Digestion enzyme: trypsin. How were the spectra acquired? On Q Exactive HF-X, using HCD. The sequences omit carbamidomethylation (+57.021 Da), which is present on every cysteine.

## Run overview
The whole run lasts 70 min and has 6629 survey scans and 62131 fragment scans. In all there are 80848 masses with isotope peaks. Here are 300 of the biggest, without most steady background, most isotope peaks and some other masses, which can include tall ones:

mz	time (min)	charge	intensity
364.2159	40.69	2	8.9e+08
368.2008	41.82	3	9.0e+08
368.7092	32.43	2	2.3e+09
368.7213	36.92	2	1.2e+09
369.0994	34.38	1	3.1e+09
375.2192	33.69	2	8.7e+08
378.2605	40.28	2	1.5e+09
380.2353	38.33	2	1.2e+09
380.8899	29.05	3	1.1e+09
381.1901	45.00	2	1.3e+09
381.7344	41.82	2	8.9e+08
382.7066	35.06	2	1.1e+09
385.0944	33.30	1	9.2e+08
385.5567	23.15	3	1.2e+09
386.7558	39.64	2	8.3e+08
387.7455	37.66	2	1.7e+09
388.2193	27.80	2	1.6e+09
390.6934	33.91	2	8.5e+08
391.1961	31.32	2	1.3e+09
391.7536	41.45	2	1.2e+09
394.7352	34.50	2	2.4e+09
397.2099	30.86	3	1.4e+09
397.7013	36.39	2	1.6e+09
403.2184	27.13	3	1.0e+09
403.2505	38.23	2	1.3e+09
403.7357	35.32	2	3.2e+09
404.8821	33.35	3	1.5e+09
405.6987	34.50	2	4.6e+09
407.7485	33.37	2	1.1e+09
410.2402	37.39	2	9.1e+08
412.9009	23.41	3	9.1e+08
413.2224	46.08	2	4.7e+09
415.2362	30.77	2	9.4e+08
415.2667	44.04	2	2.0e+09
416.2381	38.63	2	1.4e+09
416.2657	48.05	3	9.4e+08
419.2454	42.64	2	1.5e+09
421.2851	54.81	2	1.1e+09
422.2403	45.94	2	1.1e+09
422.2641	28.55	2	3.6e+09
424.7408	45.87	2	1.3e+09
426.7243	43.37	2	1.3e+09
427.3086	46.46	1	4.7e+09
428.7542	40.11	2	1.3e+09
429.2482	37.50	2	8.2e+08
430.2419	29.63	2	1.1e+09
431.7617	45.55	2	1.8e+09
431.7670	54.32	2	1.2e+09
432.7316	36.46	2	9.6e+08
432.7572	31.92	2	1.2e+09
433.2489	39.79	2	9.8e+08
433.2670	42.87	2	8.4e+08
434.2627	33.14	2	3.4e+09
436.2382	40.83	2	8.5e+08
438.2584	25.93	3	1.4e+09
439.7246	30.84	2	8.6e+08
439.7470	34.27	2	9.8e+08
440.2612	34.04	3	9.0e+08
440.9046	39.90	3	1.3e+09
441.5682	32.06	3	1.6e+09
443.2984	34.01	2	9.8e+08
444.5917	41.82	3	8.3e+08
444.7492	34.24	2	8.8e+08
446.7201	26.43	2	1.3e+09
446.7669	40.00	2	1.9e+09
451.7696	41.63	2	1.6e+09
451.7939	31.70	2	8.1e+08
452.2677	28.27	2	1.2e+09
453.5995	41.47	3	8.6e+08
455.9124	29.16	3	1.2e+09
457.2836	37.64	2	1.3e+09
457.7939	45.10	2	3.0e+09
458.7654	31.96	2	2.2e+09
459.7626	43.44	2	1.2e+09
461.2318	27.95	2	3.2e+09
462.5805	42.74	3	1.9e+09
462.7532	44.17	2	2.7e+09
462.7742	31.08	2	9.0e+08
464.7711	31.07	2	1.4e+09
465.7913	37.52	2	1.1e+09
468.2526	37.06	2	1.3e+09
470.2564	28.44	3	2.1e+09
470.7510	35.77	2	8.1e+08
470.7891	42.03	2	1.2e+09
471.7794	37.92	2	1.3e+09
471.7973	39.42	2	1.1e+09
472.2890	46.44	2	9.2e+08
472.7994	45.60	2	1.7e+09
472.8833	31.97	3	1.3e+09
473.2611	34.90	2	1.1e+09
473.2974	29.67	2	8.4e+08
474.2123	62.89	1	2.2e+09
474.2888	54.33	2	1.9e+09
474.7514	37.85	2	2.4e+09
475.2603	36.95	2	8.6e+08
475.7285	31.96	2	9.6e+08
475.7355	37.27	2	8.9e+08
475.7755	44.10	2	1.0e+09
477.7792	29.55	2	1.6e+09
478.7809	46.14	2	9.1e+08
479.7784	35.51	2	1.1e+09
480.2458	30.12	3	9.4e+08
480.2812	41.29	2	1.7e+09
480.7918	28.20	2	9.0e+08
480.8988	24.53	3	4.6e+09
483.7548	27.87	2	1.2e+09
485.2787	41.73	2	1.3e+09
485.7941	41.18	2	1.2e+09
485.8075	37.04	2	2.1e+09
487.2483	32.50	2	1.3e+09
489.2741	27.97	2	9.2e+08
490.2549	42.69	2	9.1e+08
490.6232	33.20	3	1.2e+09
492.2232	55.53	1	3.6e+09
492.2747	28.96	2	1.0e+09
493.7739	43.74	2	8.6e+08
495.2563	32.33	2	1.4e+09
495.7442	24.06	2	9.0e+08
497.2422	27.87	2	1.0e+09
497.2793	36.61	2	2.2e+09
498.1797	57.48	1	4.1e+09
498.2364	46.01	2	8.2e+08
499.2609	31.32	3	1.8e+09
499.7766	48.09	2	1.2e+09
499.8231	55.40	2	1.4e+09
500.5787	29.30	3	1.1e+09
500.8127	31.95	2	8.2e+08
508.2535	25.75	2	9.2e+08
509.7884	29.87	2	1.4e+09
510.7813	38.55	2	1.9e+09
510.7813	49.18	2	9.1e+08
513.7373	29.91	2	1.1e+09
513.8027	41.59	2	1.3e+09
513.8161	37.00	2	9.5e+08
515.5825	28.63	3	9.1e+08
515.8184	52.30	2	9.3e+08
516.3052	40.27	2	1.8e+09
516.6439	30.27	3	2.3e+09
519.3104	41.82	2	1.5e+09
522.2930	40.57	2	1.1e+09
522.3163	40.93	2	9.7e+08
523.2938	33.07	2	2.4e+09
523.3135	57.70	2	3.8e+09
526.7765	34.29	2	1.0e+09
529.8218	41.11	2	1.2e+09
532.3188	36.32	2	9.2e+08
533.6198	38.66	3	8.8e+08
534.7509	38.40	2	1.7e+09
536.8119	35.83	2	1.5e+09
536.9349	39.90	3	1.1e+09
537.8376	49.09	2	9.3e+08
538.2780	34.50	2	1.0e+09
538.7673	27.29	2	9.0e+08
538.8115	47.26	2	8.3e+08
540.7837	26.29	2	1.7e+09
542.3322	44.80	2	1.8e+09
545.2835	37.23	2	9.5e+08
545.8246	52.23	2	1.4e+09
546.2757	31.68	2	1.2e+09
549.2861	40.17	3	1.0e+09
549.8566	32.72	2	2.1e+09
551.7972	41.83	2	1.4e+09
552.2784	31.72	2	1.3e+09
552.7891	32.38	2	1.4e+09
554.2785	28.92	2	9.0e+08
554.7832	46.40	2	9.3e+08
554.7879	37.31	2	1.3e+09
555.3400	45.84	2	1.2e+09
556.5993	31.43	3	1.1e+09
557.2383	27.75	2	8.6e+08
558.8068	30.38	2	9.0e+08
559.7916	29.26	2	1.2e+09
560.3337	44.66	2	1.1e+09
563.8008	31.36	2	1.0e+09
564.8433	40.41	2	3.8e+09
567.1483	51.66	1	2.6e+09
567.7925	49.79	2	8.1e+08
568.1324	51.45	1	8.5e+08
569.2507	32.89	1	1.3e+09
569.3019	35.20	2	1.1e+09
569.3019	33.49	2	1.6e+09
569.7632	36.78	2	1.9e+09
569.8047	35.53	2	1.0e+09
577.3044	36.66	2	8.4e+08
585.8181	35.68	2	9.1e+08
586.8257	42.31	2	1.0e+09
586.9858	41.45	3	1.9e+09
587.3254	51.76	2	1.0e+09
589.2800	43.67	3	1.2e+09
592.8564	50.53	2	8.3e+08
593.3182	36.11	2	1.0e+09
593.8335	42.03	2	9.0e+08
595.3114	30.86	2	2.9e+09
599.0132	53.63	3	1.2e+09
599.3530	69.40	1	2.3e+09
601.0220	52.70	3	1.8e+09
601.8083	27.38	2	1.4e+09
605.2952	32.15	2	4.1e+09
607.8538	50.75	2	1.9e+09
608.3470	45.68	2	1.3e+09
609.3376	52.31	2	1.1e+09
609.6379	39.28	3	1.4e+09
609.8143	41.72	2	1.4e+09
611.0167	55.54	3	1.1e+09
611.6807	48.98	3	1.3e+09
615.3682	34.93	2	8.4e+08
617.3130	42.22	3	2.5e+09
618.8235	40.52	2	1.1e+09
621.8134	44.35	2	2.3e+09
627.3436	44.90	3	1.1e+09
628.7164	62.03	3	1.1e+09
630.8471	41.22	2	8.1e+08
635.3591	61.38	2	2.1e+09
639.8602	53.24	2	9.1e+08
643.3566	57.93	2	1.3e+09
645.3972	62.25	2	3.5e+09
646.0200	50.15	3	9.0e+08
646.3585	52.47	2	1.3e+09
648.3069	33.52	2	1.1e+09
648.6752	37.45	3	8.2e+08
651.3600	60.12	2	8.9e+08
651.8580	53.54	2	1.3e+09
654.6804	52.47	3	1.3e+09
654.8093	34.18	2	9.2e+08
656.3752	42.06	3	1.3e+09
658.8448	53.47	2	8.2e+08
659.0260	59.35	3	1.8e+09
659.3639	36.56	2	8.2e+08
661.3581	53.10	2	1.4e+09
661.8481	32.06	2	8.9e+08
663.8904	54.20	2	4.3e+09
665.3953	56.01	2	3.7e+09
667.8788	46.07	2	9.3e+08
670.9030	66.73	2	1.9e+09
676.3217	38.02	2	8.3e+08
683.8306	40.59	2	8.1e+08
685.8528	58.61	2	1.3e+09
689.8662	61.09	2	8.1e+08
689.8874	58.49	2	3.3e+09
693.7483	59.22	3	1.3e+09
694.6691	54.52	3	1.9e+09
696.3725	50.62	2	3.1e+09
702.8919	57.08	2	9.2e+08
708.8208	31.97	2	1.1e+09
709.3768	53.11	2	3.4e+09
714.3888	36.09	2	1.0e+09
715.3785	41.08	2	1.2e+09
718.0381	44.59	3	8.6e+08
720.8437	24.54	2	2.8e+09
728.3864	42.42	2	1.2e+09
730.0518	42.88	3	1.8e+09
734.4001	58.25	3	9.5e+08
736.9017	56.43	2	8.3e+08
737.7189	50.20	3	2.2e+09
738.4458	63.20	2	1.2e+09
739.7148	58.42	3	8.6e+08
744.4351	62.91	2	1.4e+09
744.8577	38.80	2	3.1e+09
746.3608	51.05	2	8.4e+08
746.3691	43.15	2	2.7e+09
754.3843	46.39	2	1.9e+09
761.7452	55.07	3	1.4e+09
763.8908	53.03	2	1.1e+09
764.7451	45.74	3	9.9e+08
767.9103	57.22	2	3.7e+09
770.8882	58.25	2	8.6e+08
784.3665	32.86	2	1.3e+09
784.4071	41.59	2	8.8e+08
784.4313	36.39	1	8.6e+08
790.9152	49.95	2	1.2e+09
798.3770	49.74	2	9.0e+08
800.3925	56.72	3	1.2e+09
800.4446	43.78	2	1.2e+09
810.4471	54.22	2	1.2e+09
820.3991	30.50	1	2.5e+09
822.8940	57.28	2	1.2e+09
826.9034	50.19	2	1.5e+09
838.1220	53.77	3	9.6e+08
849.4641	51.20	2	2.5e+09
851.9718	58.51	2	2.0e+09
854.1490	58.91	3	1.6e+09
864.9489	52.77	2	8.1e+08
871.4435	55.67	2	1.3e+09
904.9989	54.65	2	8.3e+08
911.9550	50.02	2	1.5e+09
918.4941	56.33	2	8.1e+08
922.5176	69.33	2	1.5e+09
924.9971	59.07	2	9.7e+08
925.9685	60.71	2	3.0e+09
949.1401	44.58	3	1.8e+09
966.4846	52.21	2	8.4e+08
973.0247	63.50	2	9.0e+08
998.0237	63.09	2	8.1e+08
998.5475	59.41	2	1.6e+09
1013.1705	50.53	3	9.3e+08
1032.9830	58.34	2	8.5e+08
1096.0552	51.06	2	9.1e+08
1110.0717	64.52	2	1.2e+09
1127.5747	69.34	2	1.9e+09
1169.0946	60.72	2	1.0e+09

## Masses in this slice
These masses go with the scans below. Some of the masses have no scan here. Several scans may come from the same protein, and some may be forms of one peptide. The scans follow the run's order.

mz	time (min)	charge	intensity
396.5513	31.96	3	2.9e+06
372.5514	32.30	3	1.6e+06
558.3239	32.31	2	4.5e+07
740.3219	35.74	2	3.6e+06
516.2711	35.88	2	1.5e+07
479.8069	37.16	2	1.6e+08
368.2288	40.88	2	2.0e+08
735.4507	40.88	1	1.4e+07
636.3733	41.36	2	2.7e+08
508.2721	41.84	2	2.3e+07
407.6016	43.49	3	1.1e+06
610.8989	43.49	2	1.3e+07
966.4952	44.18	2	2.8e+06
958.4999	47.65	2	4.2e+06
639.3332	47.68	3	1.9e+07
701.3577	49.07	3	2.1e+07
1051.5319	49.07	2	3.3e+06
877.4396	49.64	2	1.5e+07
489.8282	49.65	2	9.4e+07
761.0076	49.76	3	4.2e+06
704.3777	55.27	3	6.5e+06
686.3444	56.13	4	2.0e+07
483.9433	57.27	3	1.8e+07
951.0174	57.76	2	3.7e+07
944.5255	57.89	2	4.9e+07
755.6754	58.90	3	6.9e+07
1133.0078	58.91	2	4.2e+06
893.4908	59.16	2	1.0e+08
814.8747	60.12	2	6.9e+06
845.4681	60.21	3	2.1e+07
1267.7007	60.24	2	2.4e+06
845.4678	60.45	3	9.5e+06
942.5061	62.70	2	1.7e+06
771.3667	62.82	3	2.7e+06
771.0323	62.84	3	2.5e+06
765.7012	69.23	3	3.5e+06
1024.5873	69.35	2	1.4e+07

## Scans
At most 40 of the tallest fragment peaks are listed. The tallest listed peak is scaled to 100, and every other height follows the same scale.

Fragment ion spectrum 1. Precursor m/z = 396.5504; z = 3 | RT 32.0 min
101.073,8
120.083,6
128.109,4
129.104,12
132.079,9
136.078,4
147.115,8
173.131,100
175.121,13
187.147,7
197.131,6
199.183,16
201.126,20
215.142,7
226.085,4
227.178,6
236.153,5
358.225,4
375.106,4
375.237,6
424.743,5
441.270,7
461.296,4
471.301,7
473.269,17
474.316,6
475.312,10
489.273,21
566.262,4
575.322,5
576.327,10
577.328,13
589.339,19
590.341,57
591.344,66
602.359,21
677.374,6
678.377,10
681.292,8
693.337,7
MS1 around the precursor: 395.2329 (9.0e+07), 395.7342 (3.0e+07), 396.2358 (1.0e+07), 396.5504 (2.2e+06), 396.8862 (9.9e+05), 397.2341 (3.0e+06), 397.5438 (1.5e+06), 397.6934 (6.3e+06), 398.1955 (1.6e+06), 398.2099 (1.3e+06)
Assignments:
175.121	y1
424.743	y7++
473.269	y8++
226.085	b2-NH3
Call: NQPGDM(ox)LLKR (prob. 0.90)
Source protein: Acetolactate synthase AlsS (alsS, A0AAW9KDF4)

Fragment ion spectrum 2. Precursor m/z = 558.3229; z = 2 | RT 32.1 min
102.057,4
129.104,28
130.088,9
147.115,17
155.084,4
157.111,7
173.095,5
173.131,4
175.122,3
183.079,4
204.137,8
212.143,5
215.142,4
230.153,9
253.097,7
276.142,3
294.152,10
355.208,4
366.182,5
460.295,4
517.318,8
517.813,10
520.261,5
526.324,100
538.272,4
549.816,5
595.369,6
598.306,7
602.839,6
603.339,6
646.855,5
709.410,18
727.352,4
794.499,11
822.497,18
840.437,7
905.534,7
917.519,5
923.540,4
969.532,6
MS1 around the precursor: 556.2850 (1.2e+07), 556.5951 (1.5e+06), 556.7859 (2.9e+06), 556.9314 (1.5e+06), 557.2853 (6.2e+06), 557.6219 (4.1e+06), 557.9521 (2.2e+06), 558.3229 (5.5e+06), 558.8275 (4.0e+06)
Assignments:
147.115	y1
294.152	y2
595.369	b5
709.410	b6
355.208	b6++
822.497	b7
969.532	b8
129.104	y1-H2O
130.088	y1-NH3
230.153	y2-CH4SO
276.142	y2-H2O
905.534	b8-CH4SO
794.499	a7
526.324	precursor-CH4SO++
549.816	precursor-NH3++
102.057	Imm-E
Call: RPIVENLM(ox)K (prob. 0.90)
Source protein: ATP synthase subunit delta (atpH, A0AAW9K4M0)

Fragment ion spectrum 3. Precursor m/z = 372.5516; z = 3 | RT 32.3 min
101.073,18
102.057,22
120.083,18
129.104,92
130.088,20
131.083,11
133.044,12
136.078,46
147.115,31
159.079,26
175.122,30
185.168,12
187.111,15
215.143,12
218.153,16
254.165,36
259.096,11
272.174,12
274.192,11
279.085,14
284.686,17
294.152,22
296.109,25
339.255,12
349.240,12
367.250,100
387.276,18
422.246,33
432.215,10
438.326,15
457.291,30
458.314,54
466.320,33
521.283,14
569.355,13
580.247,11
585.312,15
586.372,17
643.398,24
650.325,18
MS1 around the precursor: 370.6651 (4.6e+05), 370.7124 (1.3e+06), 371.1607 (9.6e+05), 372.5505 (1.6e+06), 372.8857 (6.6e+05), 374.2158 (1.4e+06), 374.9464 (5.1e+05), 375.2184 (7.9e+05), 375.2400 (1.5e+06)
Assignments:
147.115	y1
294.152	y2
521.283	y4
650.325	y5
254.165	b2
367.250	b3
466.320	b4
129.104	y1-H2O
130.088	y1-NH3
349.240	b3-H2O
175.122	b3-H2O++
339.255	a3
438.326	a4
102.057	Imm-E
Call: RPIVENLM(ox)K (prob. 0.99)
Source protein: ATP synthase subunit delta (atpH, A0AAW9K4M0)

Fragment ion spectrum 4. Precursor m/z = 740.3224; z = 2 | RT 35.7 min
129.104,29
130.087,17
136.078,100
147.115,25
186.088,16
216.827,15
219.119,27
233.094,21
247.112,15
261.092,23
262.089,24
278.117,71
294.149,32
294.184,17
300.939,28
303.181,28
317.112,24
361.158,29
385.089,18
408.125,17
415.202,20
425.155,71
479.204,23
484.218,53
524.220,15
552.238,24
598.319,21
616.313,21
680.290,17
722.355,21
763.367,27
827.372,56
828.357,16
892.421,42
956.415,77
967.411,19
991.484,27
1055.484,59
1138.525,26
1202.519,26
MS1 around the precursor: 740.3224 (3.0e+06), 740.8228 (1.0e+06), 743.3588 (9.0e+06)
Assignments:
147.115	y1
294.149	y2
552.238	y4
680.290	y5
827.372	y6
956.415	y7
1055.484	y8
1202.519	y9
278.117	b2
425.155	b3
524.220	b4
129.104	y1-H2O
130.087	y1-NH3
763.367	y6-CH4SO
892.421	y7-CH4SO
991.484	y8-CH4SO
1138.525	y9-CH4SO
261.092	b2-NH3
361.158	b3-CH4SO
408.125	b3-NH3
219.119	int M(ox)V-CO
247.112	int M(ox)V
262.089	int NM(ox)
136.078	Imm-Y
Call: YNM(ox)VEFQEEM(ox)K (prob. 0.99)
Source protein: Acetolactate synthase AlsS (alsS, A0AAW9KDF4)

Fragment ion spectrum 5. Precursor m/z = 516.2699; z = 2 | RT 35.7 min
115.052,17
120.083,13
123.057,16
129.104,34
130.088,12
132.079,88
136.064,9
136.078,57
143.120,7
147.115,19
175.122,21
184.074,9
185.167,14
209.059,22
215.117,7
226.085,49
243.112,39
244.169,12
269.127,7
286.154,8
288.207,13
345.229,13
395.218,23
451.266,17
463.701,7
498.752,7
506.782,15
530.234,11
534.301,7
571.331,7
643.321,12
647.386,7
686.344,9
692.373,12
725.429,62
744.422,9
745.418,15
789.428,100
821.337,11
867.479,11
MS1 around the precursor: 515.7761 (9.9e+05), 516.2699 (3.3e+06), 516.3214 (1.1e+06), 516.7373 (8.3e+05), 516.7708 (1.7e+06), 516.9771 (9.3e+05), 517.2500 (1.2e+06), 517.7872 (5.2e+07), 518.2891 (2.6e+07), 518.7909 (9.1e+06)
Assignments:
147.115	y1
692.373	y6
789.428	y7
395.218	y7++
243.112	b2
129.104	y1-H2O
130.088	y1-NH3
725.429	y7-CH4SO
226.085	b2-NH3
215.117	a2
530.234	int PGDM(ox)L
643.321	int PGDM(ox)LL
Call: NQPGDM(ox)LLK (prob. 0.90)
Source protein: Acetolactate synthase AlsS (alsS, A0AAW9KDF4)

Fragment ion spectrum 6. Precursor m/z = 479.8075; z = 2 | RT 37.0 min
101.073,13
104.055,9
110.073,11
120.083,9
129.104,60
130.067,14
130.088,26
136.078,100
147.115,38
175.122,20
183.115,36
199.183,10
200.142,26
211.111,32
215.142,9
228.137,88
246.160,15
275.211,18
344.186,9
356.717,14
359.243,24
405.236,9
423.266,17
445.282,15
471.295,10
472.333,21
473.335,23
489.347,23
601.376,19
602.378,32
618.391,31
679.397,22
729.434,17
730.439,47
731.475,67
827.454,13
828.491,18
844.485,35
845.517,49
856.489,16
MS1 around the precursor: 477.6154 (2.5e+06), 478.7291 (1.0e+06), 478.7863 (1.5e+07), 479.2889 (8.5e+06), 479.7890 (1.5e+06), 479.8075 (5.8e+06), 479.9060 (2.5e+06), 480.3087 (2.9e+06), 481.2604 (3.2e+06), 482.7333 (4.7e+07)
Assignments:
147.115	y1
275.211	y2
489.347	y4
618.391	y5
731.475	y6
845.517	y7
423.266	y7++
228.137	b2
129.104	y1-H2O
130.088	y1-NH3
828.491	y7-NH3
211.111	b2-NH3
200.142	a2
471.295	precursor-NH3++
215.142	int TL
344.186	int LET
Call: LNLETLKK (prob. 0.99)
Source protein: ATP synthase subunit delta (atpH, A0AAW9K4M0)
Apparently also in the isolation window: INQEILAR, 2+, precursor 478.79. Ions: y1 175.122, y2 246.160, y3 359.243, y4 472.333, y5 601.376, y6 729.434

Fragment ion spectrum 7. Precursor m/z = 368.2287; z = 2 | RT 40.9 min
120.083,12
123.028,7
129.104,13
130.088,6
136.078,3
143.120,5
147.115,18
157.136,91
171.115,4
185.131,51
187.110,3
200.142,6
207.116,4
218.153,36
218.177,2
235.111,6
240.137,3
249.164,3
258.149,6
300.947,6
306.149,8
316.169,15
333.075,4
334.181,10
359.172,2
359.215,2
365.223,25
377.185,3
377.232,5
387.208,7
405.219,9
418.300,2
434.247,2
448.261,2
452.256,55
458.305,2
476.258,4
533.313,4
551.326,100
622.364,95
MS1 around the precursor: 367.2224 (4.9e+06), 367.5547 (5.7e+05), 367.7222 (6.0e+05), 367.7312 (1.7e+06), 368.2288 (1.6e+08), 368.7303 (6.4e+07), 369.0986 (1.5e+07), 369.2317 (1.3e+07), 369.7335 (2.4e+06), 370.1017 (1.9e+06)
Assignments:
147.115	y1
218.153	y2
365.223	y3
452.256	y4
551.326	y5
622.364	y6
185.131	b2
129.104	y1-H2O
130.088	y1-NH3
200.142	y2-H2O
434.247	y4-H2O
533.313	y5-H2O
157.136	a2
143.120	int AV-CO
171.115	int AV
187.110	int VS
207.116	int SF-CO
235.111	int SF
240.137	int AVS-H2O
258.149	int AVS
306.149	int SFA
316.169	int VSF-H2O
334.181	int VSF
405.219	int AVSF
120.083	Imm-F
Call: LAVSFAK (prob. 0.95)
Source protein: ATP synthase subunit delta (atpH, A0AAW9K4M0)

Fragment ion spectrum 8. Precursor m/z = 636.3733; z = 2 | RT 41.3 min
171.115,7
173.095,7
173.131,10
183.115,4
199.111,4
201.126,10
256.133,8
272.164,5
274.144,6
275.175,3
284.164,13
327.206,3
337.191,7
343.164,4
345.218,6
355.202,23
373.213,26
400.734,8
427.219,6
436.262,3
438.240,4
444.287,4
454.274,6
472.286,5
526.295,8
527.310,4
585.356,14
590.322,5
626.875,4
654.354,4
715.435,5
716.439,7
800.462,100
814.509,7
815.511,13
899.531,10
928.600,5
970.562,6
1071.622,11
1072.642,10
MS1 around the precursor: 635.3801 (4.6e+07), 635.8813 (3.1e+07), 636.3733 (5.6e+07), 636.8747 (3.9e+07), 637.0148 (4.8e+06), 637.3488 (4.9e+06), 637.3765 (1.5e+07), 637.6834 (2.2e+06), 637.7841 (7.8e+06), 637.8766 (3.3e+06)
Assignments:
275.175	y2
590.322	y5
800.462	y7
400.734	y7++
899.531	y8
970.562	y9
1071.622	y10
201.126	b2
373.213	b4
472.286	b5
527.310	y10-H2O++
183.115	b2-H2O
284.164	b3-H2O
355.202	b4-H2O
454.274	b5-H2O
173.131	a2
345.218	a4
444.287	a5
171.115	int AV
173.095	int TA
272.164	int TAV
274.144	int TTA
526.295	int PLTDV
654.354	int PLTDVQ
Call: VTTAVPLTDVQK (prob. 0.99)
Source protein: ATP synthase subunit delta (atpH, A0AAW9K4M0)
Apparently also in the isolation window: TPGSIVAIRPMK, 2+, precursor 635.38. Ions: b2 199.111, b3 256.133, b4 343.164, y6 715.435, y7 814.509

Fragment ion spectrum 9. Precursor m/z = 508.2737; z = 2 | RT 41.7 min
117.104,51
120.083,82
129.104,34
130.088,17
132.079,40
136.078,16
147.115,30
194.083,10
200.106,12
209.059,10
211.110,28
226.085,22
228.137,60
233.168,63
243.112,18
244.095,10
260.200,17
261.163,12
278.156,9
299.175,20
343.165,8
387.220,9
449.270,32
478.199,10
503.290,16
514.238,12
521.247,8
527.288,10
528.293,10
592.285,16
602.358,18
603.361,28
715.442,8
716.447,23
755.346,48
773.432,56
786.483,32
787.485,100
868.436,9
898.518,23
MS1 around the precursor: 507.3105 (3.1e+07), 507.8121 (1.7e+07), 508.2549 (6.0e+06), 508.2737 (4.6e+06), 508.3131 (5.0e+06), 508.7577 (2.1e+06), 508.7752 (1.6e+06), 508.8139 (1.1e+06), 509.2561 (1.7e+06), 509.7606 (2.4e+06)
Compared with scan 5, this peptide measures about 15.99 Da lighter. Shared peaks include scan 5's b2 and y1. Moved by the same mass, divided by the ion's charge: scan 5's y7 to 773.432, y7++ to 387.220.
Assignments:
147.115	y1
260.200	y2
773.432	y7
387.220	y7++
243.112	b2
129.104	y1-H2O
130.088	y1-NH3
226.085	b2-NH3
Call: NQPGDMLLK (prob. 0.90)
Source protein: Acetolactate synthase AlsS (alsS, A0AAW9KDF4)
Apparently also in the isolation window: VQAIVNELK, 2+, precursor 507.31. Ions: b2 228.137, b3 299.175, y4 503.290, y5 602.358, y6 715.442, y7 786.483

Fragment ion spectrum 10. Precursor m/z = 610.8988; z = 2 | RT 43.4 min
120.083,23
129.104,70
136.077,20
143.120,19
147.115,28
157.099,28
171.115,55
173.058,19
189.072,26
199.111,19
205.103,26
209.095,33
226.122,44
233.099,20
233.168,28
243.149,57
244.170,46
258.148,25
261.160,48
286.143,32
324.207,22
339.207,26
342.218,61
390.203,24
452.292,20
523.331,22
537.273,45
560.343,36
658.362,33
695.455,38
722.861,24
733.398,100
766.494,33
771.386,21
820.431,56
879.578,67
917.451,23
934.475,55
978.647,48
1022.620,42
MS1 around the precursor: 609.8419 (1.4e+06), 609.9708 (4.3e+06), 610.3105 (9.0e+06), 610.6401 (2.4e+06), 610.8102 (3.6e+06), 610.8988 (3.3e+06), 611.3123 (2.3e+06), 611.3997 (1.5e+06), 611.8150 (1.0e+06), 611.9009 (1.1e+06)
Assignments:
147.115	y1
244.170	y2
695.455	y6
766.494	y7
879.578	y8
978.647	y9
243.149	b2
342.218	b3
129.104	y1-H2O
226.122	b2-NH3
324.207	b3-H2O
339.207	int PLQ
452.292	int PLQI
Call: NKVIAPLQIPK (prob. 0.99)
Source protein: Acetolactate synthase AlsS (alsS, A0AAW9KDF4)
Apparently also in the isolation window: DGLNSPVFEGGK, 2+, precursor 610.31. Ions: b2 173.058, y3 261.160, b3 286.143, y4 390.203, y5 537.273, y7 733.398, y8 820.431, y9 934.475

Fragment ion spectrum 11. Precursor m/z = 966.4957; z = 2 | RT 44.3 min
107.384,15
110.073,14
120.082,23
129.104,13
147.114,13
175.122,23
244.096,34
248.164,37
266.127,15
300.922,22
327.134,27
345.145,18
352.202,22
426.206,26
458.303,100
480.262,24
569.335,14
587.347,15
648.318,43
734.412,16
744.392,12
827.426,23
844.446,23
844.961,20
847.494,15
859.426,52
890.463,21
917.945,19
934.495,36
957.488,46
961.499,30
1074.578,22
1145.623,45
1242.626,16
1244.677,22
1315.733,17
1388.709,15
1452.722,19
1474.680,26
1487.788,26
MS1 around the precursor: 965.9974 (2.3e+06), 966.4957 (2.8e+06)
Assignments:
147.114	y1
248.164	y2
458.303	y4
587.347	y5
734.412	y6
1452.722	y13
859.426	y15++
352.202	b3
480.262	b4
1474.680	b13
129.104	y1-H2O
569.335	y5-H2O
827.426	y15-CH4SO++
934.495	precursor-CH4SO++
957.488	precursor-H2O++
266.127	int HQ
110.073	Imm-H
120.082	Imm-F
Call: LTHQSM(ox)DNAALFEPITK (prob. 0.99)
Source protein: Acetolactate synthase AlsS (alsS, A0AAW9KDF4)

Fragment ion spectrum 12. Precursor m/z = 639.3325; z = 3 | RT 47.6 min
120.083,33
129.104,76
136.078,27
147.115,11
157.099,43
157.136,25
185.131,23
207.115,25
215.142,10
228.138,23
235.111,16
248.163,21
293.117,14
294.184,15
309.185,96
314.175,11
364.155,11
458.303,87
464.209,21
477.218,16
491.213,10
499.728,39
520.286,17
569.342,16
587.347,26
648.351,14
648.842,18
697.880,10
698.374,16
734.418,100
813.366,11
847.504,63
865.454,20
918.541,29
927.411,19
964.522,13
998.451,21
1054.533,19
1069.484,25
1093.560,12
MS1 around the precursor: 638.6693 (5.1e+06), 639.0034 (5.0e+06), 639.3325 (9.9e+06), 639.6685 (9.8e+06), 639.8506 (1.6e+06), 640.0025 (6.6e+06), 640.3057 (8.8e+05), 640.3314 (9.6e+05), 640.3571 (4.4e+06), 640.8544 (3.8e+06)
Against scan 11, the neutral mass is about 16.00 Da lighter. Shared peaks include scan 11's y1, y2, y4, y5 and y6.
Assignments:
147.115	y1
248.163	y2
458.303	y4
587.347	y5
734.418	y6
847.504	y7
918.541	y8
215.142	b2
813.366	b7
927.411	b8
464.209	b8++
998.451	b9
499.728	b9++
1069.484	b10
129.104	y1-H2O
569.342	y5-H2O
491.213	b9-NH3++
157.136	int AL-CO
185.131	int AL
120.083	Imm-F
Call: LTHQSMDNAALFEPITK (prob. 0.99)
Source protein: Acetolactate synthase AlsS (alsS, A0AAW9KDF4)

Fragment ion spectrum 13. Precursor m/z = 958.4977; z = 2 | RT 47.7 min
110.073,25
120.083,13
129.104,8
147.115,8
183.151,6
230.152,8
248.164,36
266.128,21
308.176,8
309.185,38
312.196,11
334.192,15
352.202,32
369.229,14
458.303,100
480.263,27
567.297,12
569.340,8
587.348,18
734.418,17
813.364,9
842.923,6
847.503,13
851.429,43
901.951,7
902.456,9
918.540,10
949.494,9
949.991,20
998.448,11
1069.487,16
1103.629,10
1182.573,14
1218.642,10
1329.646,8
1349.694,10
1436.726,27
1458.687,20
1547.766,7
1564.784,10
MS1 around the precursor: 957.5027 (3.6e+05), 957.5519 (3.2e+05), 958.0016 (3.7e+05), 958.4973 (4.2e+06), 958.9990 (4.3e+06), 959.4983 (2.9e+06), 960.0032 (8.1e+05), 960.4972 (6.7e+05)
The same neutral mass as scan 12, at another charge and at about the same time. The peaks in common include that scan's b10, y1, y2, y4, y5, y6, y7 and y8.
Assignments:
147.115	y1
248.164	y2
458.303	y4
587.348	y5
734.418	y6
847.503	y7
918.540	y8
1103.629	y10
1218.642	y11
1349.694	y12
1436.726	y13
1564.784	y14
851.429	y15++
901.951	y16++
352.202	b3
480.263	b4
567.297	b5
813.364	b7
998.448	b9
1069.487	b10
1182.573	b11
1329.646	b12
1458.687	b13
129.104	y1-H2O
230.152	y2-H2O
569.340	y5-H2O
1547.766	y14-NH3
334.192	b3-H2O
949.494	precursor-H2O++
266.128	int HQ
312.196	int PIT
110.073	Imm-H
120.083	Imm-F
902.456	y16++ isotope
Call: LTHQSMDNAALFEPITK (prob. 0.99)
Source protein: Acetolactate synthase AlsS (alsS, A0AAW9KDF4)

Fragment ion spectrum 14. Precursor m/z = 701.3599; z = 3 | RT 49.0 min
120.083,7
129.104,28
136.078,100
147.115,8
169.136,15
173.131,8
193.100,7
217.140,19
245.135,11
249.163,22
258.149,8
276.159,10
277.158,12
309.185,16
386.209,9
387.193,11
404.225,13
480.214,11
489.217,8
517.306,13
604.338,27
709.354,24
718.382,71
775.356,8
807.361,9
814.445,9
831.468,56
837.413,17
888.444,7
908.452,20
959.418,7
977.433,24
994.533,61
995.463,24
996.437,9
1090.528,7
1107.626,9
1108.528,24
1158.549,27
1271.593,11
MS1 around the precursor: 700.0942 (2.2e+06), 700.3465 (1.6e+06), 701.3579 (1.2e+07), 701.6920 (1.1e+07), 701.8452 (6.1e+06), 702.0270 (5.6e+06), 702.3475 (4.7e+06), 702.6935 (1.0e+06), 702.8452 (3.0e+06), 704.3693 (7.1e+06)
Assignments:
147.115	y1
276.159	y2
517.306	y4
604.338	y5
718.382	y6
831.468	y7
994.533	y8
1107.626	y9
807.361	b7
1108.528	b10
1271.593	b11
129.104	y1-H2O
258.149	y2-H2O
386.209	y3-H2O
387.193	y3-NH3
814.445	y7-NH3
977.433	b9-H2O
489.217	b9-H2O++
1090.528	b10-H2O
193.100	a2
249.163	int LY-CO
277.158	int LY
136.078	Imm-Y
Call: GYKLDDDSTLYLNSLQEK (prob. 0.99)
Source protein: Acetolactate synthase AlsS (alsS, A0AAW9KDF4)
Apparently also in the isolation window: IMSYAQGFAQMR, 2+, precursor 701.84. Ions: b2 245.135, y6 709.354, y7 837.413, y8 908.452, y10 1158.549

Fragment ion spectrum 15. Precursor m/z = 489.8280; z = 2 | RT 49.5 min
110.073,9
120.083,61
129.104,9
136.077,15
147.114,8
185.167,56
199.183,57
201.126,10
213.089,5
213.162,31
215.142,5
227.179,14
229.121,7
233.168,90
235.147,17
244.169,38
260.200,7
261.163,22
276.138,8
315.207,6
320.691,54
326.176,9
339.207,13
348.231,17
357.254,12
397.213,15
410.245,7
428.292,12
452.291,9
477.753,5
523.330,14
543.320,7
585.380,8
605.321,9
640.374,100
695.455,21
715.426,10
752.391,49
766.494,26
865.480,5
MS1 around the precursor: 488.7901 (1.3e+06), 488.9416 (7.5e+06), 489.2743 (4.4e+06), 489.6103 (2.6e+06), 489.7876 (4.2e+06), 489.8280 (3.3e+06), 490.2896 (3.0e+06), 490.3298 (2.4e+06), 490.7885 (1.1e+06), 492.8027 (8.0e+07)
Against scan 10, the neutral mass is about 242.14 Da lighter. Shared peaks include that scan's y1, y2, y6 and y7.
Assignments:
147.114	y1
244.169	y2
357.254	y3
695.455	y6
348.231	y6++
766.494	y7
213.162	b2
129.104	y1-H2O
185.167	a2
339.207	int PLQ
410.245	int APLQ
452.291	int PLQI
Call: VIAPLQIPK (prob. 0.99)
Source protein: Acetolactate synthase AlsS (alsS, A0AAW9KDF4)

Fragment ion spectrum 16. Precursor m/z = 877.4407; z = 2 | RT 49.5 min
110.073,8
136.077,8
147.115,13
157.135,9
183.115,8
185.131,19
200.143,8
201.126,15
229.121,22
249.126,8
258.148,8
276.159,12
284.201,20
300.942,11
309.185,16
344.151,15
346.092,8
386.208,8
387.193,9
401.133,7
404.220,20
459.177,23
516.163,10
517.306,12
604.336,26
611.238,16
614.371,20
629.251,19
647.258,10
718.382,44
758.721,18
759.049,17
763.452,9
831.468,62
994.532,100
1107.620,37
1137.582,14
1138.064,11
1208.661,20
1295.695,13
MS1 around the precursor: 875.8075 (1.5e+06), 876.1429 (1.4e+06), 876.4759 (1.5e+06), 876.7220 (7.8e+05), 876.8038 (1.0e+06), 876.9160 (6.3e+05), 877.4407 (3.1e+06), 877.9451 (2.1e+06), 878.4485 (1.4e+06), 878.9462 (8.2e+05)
Relative to scan 14, this peptide measures about 348.19 Da lighter. The peaks in common include scan 14's y1, y2, y4, y5, y6, y7, y8 and y9. Shifted by that mass: that scan's b7 to 459.177 (b4 here).
Assignments:
147.115	y1
276.159	y2
404.220	y3
517.306	y4
604.336	y5
718.382	y6
831.468	y7
994.532	y8
1107.620	y9
1208.661	y10
1295.695	y11
229.121	b2
344.151	b3
459.177	b4
647.258	b6
258.148	y2-H2O
386.208	y3-H2O
387.193	y3-NH3
629.251	b6-H2O
201.126	a2
346.092	int DDD
136.077	Imm-Y
Call: LDDDSTLYLNSLQEK (prob. 0.99)
Source protein: Acetolactate synthase AlsS (alsS, A0AAW9KDF4)

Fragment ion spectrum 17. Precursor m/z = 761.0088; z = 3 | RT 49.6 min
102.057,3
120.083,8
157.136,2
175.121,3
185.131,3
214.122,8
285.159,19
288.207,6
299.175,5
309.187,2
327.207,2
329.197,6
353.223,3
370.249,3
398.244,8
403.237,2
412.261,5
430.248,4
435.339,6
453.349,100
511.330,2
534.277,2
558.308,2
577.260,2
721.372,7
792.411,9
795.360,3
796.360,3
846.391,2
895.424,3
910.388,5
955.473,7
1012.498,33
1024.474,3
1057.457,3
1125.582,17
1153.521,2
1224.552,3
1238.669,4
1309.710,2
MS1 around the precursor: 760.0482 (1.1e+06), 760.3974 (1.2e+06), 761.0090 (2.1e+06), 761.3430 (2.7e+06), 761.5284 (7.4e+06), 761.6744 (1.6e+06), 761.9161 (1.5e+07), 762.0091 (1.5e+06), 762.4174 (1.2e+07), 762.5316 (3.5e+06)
Assignments:
175.121	y1
288.207	y2
403.237	y3
534.277	y4
795.360	y6
910.388	y7
1057.457	y8
185.131	b2
796.360	b7
895.424	b8
1024.474	b9
1153.521	b10
577.260	b10++
1224.552	b11
846.391	y7-CH4SO
157.136	a2
102.057	Imm-E
120.083	Imm-F
Call: LAEEHDTVEEAFDNM(ox)MDIR (prob. 0.95)
Source protein: ATP synthase subunit delta (atpH, A0AAW9K4M0)

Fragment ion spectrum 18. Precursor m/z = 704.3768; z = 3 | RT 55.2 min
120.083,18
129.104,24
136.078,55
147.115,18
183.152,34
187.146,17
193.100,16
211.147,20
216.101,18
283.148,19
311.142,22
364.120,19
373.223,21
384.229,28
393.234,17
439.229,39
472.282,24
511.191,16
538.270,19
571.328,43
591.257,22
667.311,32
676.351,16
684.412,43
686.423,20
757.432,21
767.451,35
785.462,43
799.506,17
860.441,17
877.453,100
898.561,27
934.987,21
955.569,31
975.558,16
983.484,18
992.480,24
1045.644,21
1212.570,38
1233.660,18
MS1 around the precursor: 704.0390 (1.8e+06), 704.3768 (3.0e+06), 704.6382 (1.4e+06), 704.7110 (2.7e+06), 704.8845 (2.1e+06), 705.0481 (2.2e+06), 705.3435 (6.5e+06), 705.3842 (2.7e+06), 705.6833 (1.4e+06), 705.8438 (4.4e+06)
Assignments:
538.270	y4
667.311	y5
877.453	y7
439.229	y7++
992.480	y8
1212.570	y10
571.328	b5
684.412	b6
785.462	b7
393.234	b7++
955.569	b9
1233.660	b11
767.451	b7-H2O
384.229	b7-H2O++
183.152	int PI-CO
211.147	int PI
136.078	Imm-Y
Call: RSDLVITIGYDPIEYEAR as its M+1 isotope (prob. 0.99)
Source protein: Acetolactate synthase AlsS (alsS, A0AAW9KDF4)

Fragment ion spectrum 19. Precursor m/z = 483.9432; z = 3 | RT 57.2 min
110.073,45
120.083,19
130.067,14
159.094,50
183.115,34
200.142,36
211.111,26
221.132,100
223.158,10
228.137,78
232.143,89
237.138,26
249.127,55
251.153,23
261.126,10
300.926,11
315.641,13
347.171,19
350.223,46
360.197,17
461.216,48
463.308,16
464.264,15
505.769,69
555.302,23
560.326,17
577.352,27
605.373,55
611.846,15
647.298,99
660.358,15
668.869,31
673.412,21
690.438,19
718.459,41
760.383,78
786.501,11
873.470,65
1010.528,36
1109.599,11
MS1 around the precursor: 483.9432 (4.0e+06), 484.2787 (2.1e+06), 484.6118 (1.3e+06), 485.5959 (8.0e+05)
Assignments:
232.143	y2
347.171	y3
461.216	y4
647.298	y5
760.383	y6
873.470	y7
1010.528	y8
505.769	y8++
1109.599	y9
555.302	y9++
611.846	y10++
668.869	y11++
228.137	b2
577.352	b5
690.438	b6
315.641	y5-NH3++
660.358	y11-NH3++
211.111	b2-NH3
560.326	b5-NH3
673.412	b6-NH3
786.501	b7-NH3
200.142	a2
223.158	int HL-CO
237.138	int VH
251.153	int HL
350.223	int IVH
463.308	int IVHL
464.264	int NIVH
110.073	Imm-H
159.094	Imm-W
Call: LNIVHLIWNDGR (prob. 0.99)
Source protein: Acetolactate synthase AlsS (alsS, A0AAW9KDF4)

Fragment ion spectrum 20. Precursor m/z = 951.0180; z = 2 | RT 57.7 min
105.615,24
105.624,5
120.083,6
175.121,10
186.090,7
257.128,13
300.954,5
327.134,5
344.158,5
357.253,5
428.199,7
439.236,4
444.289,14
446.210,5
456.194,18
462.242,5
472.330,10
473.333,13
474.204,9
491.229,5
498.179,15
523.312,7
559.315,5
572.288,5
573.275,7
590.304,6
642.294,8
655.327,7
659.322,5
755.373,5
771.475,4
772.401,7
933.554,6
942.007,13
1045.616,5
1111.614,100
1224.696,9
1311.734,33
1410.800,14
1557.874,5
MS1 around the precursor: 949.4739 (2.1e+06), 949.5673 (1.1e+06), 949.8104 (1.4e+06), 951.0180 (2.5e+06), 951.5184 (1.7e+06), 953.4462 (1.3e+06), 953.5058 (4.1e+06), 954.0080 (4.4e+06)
Assignments:
357.253	y3
444.289	y4
559.315	y5
771.475	y7
1111.614	y10
1224.696	y11
1311.734	y12
1410.800	y13
1557.874	y14
186.090	b2
257.128	b3
344.158	b4
491.229	b5
590.304	b6
327.134	b4-NH3
474.204	b5-NH3
572.288	b6-H2O
573.275	b6-NH3
659.322	b7-H2O
772.401	b8-H2O
942.007	precursor-H2O++
120.083	Imm-F
Call: QGASFVSIPQDVIDSPIK (prob. 0.99)
Source protein: Acetolactate synthase AlsS (alsS, A0AAW9KDF4)

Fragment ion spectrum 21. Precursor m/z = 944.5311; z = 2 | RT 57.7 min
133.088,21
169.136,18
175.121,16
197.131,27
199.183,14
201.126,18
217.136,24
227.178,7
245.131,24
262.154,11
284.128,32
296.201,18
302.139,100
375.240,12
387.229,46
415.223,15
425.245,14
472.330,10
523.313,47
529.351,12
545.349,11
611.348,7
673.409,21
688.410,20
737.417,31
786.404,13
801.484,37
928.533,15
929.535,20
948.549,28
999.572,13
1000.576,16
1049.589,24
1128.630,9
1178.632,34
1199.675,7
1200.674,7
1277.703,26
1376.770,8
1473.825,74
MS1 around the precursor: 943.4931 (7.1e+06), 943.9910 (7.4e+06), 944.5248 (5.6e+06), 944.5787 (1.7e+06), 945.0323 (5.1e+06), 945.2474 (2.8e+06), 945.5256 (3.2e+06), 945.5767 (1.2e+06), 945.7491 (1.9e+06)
Assignments:
175.121	y1
262.154	y2
375.240	y3
545.349	y5
673.409	y7
1049.589	y10
1178.632	y11
1277.703	y12
1376.770	y13
1473.825	y14
737.417	y14++
302.139	b3
415.223	b4
611.348	b6
284.128	b3-H2O
387.229	a4
169.136	int PV-CO
197.131	int PV
199.183	int II-CO
201.126	int IS
227.178	int II
296.201	int PVV
425.245	int DIPV
Call: VSDIPVVETFQGAGIISR (prob. 0.90)
Source protein: Acetolactate synthase AlsS (alsS, A0AAW9KDF4)

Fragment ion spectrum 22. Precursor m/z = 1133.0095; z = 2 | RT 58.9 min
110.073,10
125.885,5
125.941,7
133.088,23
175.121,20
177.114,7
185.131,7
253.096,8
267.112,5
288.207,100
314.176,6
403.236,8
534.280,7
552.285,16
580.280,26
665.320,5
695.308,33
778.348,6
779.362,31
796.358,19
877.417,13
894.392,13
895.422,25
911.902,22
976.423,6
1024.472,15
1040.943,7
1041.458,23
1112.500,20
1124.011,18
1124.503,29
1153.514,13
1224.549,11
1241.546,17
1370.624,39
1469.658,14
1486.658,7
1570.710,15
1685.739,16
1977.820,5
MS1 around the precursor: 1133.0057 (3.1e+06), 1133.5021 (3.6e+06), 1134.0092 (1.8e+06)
Against scan 17, the neutral mass is about 16.00 Da lighter. Shared peaks include that scan's b8, b9, b10, b11, y1, y2, y3 and y4. Shifted by that mass: that scan's y6 to 779.362, y7 to 894.392, y8 to 1041.458.
Assignments:
175.121	y1
288.207	y2
403.236	y3
534.280	y4
665.320	y5
779.362	y6
894.392	y7
1041.458	y8
1112.500	y9
1241.546	y10
1469.658	y12
1570.710	y13
1685.739	y14
911.902	y15++
976.423	y16++
1040.943	y17++
185.131	b2
314.176	b3
580.280	b5
695.308	b6
796.358	b7
895.422	b8
1024.472	b9
1153.514	b10
1224.549	b11
1486.658	b13
1977.820	b17
778.348	b7-H2O
877.417	b8-H2O
552.285	a5
1124.011	precursor-H2O++
1124.503	precursor-NH3++
253.096	int HD
267.112	int EH
110.073	Imm-H
Call: LAEEHDTVEEAFDNMMDIR (prob. 0.99)
Source protein: ATP synthase subunit delta (atpH, A0AAW9K4M0)

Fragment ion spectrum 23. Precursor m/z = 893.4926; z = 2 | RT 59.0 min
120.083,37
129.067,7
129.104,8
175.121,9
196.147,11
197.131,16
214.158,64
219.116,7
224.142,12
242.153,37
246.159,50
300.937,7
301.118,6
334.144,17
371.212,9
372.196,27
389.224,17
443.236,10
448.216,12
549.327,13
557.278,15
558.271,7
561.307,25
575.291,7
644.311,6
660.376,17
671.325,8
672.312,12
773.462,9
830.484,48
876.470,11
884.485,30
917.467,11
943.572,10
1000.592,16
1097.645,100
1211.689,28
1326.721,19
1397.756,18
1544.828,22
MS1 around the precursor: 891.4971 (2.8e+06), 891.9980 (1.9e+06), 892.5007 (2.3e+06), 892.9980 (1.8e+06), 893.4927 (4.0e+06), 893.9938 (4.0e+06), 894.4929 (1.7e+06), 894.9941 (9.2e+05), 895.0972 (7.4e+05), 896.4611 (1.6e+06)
Assignments:
175.121	y1
246.159	y2
561.307	y5
660.376	y6
773.462	y7
830.484	y8
943.572	y9
1000.592	y10
1097.645	y11
549.327	y11++
1211.689	y12
1326.721	y13
1397.756	y14
1544.828	y15
242.153	b2
389.224	b3
575.291	b5
224.142	b2-H2O
371.212	b3-H2O
372.196	b3-NH3
443.236	b4-NH3
557.278	b5-H2O
671.325	b6-H2O
672.312	b6-NH3
214.158	a2
884.485	precursor-H2O++
219.116	int FA
301.118	int ADN
334.144	int FAD
120.083	Imm-F
Call: QIFADNPGLGLVLSDAR (prob. 0.99)
Source protein: ATP synthase subunit delta (atpH, A0AAW9K4M0)

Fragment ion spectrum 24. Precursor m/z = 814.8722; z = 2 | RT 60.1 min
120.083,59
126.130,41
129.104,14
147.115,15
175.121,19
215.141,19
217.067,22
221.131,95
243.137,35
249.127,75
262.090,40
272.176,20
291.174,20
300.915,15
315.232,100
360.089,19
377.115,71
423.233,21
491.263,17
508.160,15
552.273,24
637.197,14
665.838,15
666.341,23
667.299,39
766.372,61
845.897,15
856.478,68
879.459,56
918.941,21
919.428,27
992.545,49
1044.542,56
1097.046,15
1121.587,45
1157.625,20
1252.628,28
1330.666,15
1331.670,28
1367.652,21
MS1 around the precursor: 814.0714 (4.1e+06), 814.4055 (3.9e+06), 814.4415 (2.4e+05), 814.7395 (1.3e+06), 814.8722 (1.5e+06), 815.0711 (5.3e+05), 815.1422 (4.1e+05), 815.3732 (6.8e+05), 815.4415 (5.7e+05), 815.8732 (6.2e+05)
Assignments:
147.115	y1
423.233	y3
552.273	y4
667.299	y5
766.372	y6
879.459	y7
992.545	y8
1121.587	y9
1252.628	y10
1367.652	y11
262.090	b2
377.115	b3
508.160	b4
637.197	b5
129.104	y1-H2O
360.089	b3-NH3
215.141	int EL-CO
243.137	int EL
120.083	Imm-F
Call: M(ox)NDMELIVDEFEK (prob. 0.99)
Source protein: ATP synthase subunit delta (atpH, A0AAW9K4M0)

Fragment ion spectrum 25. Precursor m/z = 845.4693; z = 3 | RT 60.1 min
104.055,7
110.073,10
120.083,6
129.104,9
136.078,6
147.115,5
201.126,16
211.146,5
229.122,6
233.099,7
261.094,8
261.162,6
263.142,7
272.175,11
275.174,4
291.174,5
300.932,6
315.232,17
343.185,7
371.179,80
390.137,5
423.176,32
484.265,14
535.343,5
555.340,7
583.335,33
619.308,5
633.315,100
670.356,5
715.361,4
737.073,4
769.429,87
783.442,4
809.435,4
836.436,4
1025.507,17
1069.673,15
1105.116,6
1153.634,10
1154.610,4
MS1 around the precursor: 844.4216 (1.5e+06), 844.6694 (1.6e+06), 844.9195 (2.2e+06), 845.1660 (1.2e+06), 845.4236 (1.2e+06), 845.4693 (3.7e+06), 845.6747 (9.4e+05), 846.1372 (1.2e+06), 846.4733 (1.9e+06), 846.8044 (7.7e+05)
Assignments:
147.115	y1
275.174	y2
1069.673	y10
535.343	y10++
1105.116	y20++
737.073	y20+++
1153.634	y21++
769.429	y21+++
229.122	b2
129.104	y1-H2O
619.308	b6-H2O
201.126	a2
110.073	Imm-H
136.078	Imm-Y
Call: DIPPVDENALYTHPLAVISTLQK (prob. 0.60)
Source protein: Acetolactate synthase AlsS (alsS, A0AAW9KDF4), if the peptide is right

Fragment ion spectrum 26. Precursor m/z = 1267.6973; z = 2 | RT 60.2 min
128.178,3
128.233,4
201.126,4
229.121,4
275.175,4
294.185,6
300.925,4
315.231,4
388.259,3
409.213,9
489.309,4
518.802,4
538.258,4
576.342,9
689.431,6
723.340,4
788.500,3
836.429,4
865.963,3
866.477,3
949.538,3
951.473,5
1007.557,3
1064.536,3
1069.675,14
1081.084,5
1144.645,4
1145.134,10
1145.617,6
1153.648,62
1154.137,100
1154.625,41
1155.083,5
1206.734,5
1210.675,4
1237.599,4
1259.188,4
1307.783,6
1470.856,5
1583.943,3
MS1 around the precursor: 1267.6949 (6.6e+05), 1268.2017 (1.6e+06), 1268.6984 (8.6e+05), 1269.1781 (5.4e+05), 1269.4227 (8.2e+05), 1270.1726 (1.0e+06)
Assignments:
275.175	y2
388.259	y3
489.309	y4
576.342	y5
689.431	y6
788.500	y7
1069.675	y10
1206.734	y11
1307.783	y12
1470.856	y13
1583.943	y14
949.538	y17++
1153.648	y21++
229.121	b2
1064.536	b10
1145.134	y21-NH3++
201.126	a2
1259.188	precursor-NH3++
294.185	int PPV
409.213	int PPVD
538.258	int PPVDE
Call: DIPPVDENALYTHPLAVISTLQK (prob. 0.99)
Source protein: Acetolactate synthase AlsS (alsS, A0AAW9KDF4)

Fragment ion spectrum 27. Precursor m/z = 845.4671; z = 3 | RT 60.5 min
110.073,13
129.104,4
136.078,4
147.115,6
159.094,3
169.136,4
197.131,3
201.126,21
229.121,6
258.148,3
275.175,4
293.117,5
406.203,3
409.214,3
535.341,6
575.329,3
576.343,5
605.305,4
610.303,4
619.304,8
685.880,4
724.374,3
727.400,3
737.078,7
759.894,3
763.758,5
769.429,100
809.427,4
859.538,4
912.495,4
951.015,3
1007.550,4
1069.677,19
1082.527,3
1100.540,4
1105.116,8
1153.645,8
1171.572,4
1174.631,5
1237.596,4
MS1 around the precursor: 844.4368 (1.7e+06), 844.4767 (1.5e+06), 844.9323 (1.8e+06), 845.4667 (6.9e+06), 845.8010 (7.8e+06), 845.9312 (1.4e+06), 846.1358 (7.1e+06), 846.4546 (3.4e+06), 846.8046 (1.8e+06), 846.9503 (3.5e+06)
The same neutral mass as scan 26, at another charge and at about the same time. The peaks in common include that scan's b2, y2, y5, y10 and y21++.
Assignments:
147.115	y1
275.175	y2
576.343	y5
859.538	y8
1069.677	y10
535.341	y10++
1105.116	y20++
737.078	y20+++
1153.645	y21++
769.429	y21+++
229.121	b2
129.104	y1-H2O
258.148	y2-NH3
201.126	a2
409.214	int PPVD
110.073	Imm-H
136.078	Imm-Y
Call: DIPPVDENALYTHPLAVISTLQK (prob. 0.90)
Source protein: Acetolactate synthase AlsS (alsS, A0AAW9KDF4)

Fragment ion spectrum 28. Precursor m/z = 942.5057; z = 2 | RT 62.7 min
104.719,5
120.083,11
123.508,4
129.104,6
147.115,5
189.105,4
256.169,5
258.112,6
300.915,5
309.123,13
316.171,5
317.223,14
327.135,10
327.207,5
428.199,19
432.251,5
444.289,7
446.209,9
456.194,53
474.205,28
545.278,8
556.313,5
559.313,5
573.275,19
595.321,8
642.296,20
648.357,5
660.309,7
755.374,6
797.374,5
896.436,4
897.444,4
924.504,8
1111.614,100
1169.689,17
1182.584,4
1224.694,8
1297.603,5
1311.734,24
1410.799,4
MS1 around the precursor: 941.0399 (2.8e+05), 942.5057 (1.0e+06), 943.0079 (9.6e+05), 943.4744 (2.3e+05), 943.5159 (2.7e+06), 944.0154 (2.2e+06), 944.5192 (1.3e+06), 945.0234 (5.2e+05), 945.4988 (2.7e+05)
Relative to scan 20, this peptide measures about 17.02 Da lighter. Shared peaks include that scan's y4, y5, y10, y11, y12 and y13. Moved by the same mass: that scan's b4 to 327.135, b5 to 474.205, b6 to 573.275.
Assignments:
147.115	y1
444.289	y4
559.313	y5
1111.614	y10
556.313	y10++
1224.694	y11
1311.734	y12
1410.799	y13
327.135	b4
474.205	b5
573.275	b6
660.309	b7
129.104	y1-H2O
309.123	b4-H2O
456.194	b5-H2O
642.296	b7-H2O
755.374	b8-H2O
446.209	a5
545.278	a6
120.083	Imm-F
Call: (pyro)-QGASFVSIPQDVIDSPIK (prob. 0.90)
Source protein: Acetolactate synthase AlsS (alsS, A0AAW9KDF4)

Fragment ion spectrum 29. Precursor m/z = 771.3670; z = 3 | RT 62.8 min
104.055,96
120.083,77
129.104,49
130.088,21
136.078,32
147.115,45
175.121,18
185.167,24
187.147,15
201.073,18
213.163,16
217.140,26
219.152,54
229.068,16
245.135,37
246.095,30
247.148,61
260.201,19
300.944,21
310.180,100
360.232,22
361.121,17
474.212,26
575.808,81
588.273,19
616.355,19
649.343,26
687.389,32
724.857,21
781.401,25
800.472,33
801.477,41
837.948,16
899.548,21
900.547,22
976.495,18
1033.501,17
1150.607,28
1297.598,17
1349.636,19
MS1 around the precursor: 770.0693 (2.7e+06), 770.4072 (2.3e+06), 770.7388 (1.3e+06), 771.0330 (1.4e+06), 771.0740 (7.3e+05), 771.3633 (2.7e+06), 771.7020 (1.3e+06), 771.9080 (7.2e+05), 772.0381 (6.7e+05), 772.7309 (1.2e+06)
Assignments:
147.115	y1
310.180	y2
588.273	y4
1349.636	y10
724.857	y11++
781.401	y12++
837.948	y13++
1033.501	y16++
246.095	b2
361.121	b3
129.104	y1-H2O
130.088	y1-NH3
229.068	b2-NH3
185.167	int IV-CO
213.163	int IV
104.055	Imm-M
120.083	Imm-F
136.078	Imm-Y
Call: MNDM(ox)ELIVDEFEKLYDYK as its M+1 isotope (prob. 0.99)
Source protein: ATP synthase subunit delta (atpH, A0AAW9K4M0)

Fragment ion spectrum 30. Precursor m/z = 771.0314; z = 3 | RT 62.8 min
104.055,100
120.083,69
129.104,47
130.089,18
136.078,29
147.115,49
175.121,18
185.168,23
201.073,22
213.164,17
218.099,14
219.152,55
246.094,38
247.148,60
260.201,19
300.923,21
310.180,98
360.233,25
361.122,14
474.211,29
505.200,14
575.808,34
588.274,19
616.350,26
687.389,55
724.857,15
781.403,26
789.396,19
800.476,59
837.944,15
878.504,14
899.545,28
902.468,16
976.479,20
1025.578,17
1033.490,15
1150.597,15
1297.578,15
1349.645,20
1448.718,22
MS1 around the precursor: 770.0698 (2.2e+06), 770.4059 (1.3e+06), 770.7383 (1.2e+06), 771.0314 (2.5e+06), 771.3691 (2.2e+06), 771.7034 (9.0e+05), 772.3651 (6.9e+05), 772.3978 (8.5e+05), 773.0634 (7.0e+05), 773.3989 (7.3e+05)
Compared with scan 24, this peptide measures about 682.34 Da heavier. The peaks in common include that scan's y1. Shifted by that mass: that scan's y5 to 1349.645 (y10 here), y6 to 1448.718 (y11 here).
Assignments:
147.115	y1
310.180	y2
588.274	y4
1349.645	y10
1448.718	y11
724.857	y11++
781.403	y12++
837.944	y13++
902.468	y14++
246.094	b2
361.122	b3
129.104	y1-H2O
130.089	y1-NH3
218.099	a2
185.168	int IV-CO
213.164	int IV
505.200	int DM(ox)EL
104.055	Imm-M
120.083	Imm-F
136.078	Imm-Y
Call: MNDM(ox)ELIVDEFEKLYDYK (prob. 0.99)
Source protein: ATP synthase subunit delta (atpH, A0AAW9K4M0)
Apparently also in the isolation window: DKPEAFAYDGMALVLAQEAIR, 3+, precursor 770.07. Ions: y1 175.121, y5 616.350, y6 687.389, y7 800.476, y8 899.545

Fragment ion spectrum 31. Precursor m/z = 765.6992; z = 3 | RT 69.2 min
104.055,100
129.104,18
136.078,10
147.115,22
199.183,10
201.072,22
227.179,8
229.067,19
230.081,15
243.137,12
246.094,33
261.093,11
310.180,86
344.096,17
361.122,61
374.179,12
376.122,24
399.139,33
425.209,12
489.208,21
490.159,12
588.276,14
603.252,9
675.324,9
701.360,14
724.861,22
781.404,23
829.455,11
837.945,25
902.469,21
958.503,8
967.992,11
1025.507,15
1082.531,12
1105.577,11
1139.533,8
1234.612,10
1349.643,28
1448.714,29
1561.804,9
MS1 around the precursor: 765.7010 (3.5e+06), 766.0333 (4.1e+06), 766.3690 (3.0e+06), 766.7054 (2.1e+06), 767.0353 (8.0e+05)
Relative to scan 30, this peptide measures about 16.00 Da lighter. Shared peaks include scan 30's y2, y4, y10, y11, y11++, y12++, y13++ and y14++.
Assignments:
147.115	y1
310.180	y2
425.209	y3
588.276	y4
701.360	y5
829.455	y6
958.503	y7
1105.577	y8
1234.612	y9
1349.643	y10
675.324	y10++
1448.714	y11
724.861	y11++
1561.804	y12
781.404	y12++
837.945	y13++
902.469	y14++
967.992	y15++
1025.507	y16++
1082.531	y17++
246.094	b2
361.122	b3
129.104	y1-H2O
229.067	b2-NH3
344.096	b3-NH3
199.183	int LI-CO
227.179	int LI
230.081	int ND
243.137	int EL
261.093	int ME
374.179	int MEL
376.122	int DME
489.208	int DMEL
104.055	Imm-M
136.078	Imm-Y
Call: MNDMELIVDEFEKLYDYK (prob. 0.99)
Source protein: ATP synthase subunit delta (atpH, A0AAW9K4M0)

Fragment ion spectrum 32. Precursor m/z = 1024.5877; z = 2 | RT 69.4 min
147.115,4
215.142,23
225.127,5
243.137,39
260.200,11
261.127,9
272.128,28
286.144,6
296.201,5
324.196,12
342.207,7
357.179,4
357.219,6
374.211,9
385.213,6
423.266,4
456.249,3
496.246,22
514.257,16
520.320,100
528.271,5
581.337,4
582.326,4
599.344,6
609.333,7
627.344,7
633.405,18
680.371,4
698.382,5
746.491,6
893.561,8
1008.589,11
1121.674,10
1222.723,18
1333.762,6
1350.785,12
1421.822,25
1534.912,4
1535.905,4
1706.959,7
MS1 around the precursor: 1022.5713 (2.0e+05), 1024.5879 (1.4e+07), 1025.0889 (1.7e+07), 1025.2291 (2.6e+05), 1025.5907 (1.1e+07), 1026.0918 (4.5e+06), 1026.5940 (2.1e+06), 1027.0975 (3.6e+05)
Assignments:
147.115	y1
260.200	y2
423.266	y3
520.320	y4
633.405	y5
746.491	y6
893.561	y7
1008.589	y8
1121.674	y9
1222.723	y10
1350.785	y11
1421.822	y12
1534.912	y13
1706.959	y15
243.137	b2
342.207	b3
514.257	b5
627.344	b6
698.382	b7
1333.762	y11-NH3
225.127	b2-H2O
324.196	b3-H2O
496.246	b5-H2O
609.333	b6-H2O
680.371	b7-H2O
215.142	a2
599.344	a6
261.127	int PY
272.128	int VGD
286.144	int GDI
357.179	int GDIA
374.211	int LPY
385.213	int LVGD
1535.905	y13 isotope
Call: ELVGDIAQTLDFLLPYLK (prob. 0.99)
Source protein: Acetolactate synthase AlsS (alsS, A0AAW9KDF4)

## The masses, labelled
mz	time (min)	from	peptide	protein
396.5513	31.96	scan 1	NQPGDM(ox)LLKR	alsS
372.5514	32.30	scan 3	RPIVENLM(ox)K	atpH
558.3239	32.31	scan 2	RPIVENLM(ox)K	atpH
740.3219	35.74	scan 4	YNM(ox)VEFQEEM(ox)K	alsS
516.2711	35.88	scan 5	NQPGDM(ox)LLK	alsS
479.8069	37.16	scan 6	LNLETLKK	atpH
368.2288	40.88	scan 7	LAVSFAK	atpH
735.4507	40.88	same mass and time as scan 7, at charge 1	LAVSFAK	atpH
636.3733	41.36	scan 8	VTTAVPLTDVQK	atpH
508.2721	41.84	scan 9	NQPGDMLLK	alsS
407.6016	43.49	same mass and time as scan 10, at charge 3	NKVIAPLQIPK	alsS
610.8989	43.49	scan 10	NKVIAPLQIPK	alsS
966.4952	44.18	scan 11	LTHQSM(ox)DNAALFEPITK	alsS
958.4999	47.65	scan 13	LTHQSMDNAALFEPITK	alsS
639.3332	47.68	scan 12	LTHQSMDNAALFEPITK	alsS
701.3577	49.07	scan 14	GYKLDDDSTLYLNSLQEK	alsS
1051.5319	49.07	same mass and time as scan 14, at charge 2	GYKLDDDSTLYLNSLQEK	alsS
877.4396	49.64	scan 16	LDDDSTLYLNSLQEK	alsS
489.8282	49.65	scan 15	VIAPLQIPK	alsS
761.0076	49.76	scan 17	LAEEHDTVEEAFDNM(ox)MDIR	atpH
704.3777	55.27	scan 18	RSDLVITIGYDPIEYEAR as its M+1 isotope	alsS
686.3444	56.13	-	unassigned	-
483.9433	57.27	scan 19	LNIVHLIWNDGR	alsS
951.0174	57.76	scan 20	QGASFVSIPQDVIDSPIK	alsS
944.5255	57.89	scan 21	VSDIPVVETFQGAGIISR	alsS
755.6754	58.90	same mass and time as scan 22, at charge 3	LAEEHDTVEEAFDNMMDIR	atpH
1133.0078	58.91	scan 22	LAEEHDTVEEAFDNMMDIR	atpH
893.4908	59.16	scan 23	QIFADNPGLGLVLSDAR	atpH
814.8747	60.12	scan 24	M(ox)NDMELIVDEFEK	atpH
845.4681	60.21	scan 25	DIPPVDENALYTHPLAVISTLQK (uncertain)	alsS, if the peptide is right
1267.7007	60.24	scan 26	DIPPVDENALYTHPLAVISTLQK	alsS
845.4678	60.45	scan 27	DIPPVDENALYTHPLAVISTLQK	alsS
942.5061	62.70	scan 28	(pyro)-QGASFVSIPQDVIDSPIK	alsS
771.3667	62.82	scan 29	MNDM(ox)ELIVDEFEKLYDYK as its M+1 isotope	atpH
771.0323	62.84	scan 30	MNDM(ox)ELIVDEFEKLYDYK	atpH
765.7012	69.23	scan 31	MNDMELIVDEFEKLYDYK	atpH
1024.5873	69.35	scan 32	ELVGDIAQTLDFLLPYLK	alsS

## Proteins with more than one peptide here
- Scans 1, 4, 5, 9, 10, 11, 12, 13, 14, 15, 16, 18, 19, 20, 21, 26, 27, 28 and 32: 14 peptides of Acetolactate synthase AlsS (alsS, A0AAW9KDF4). These scans cover residues 112-128, 155-183, 228-245, 260-286, 315-350, 355-377 and 460-482 of its 554 residues. Scan 25 may belong here too.
- Scans 2, 3, 6, 7, 8, 17, 22, 23, 24, 29, 30 and 31: 8 peptides of ATP synthase subunit delta (atpH, A0AAW9K4M0). These scans cover residues 19-54, 61-69, 88-105, 113-124, 127-133 and 169-176 of its 180 residues.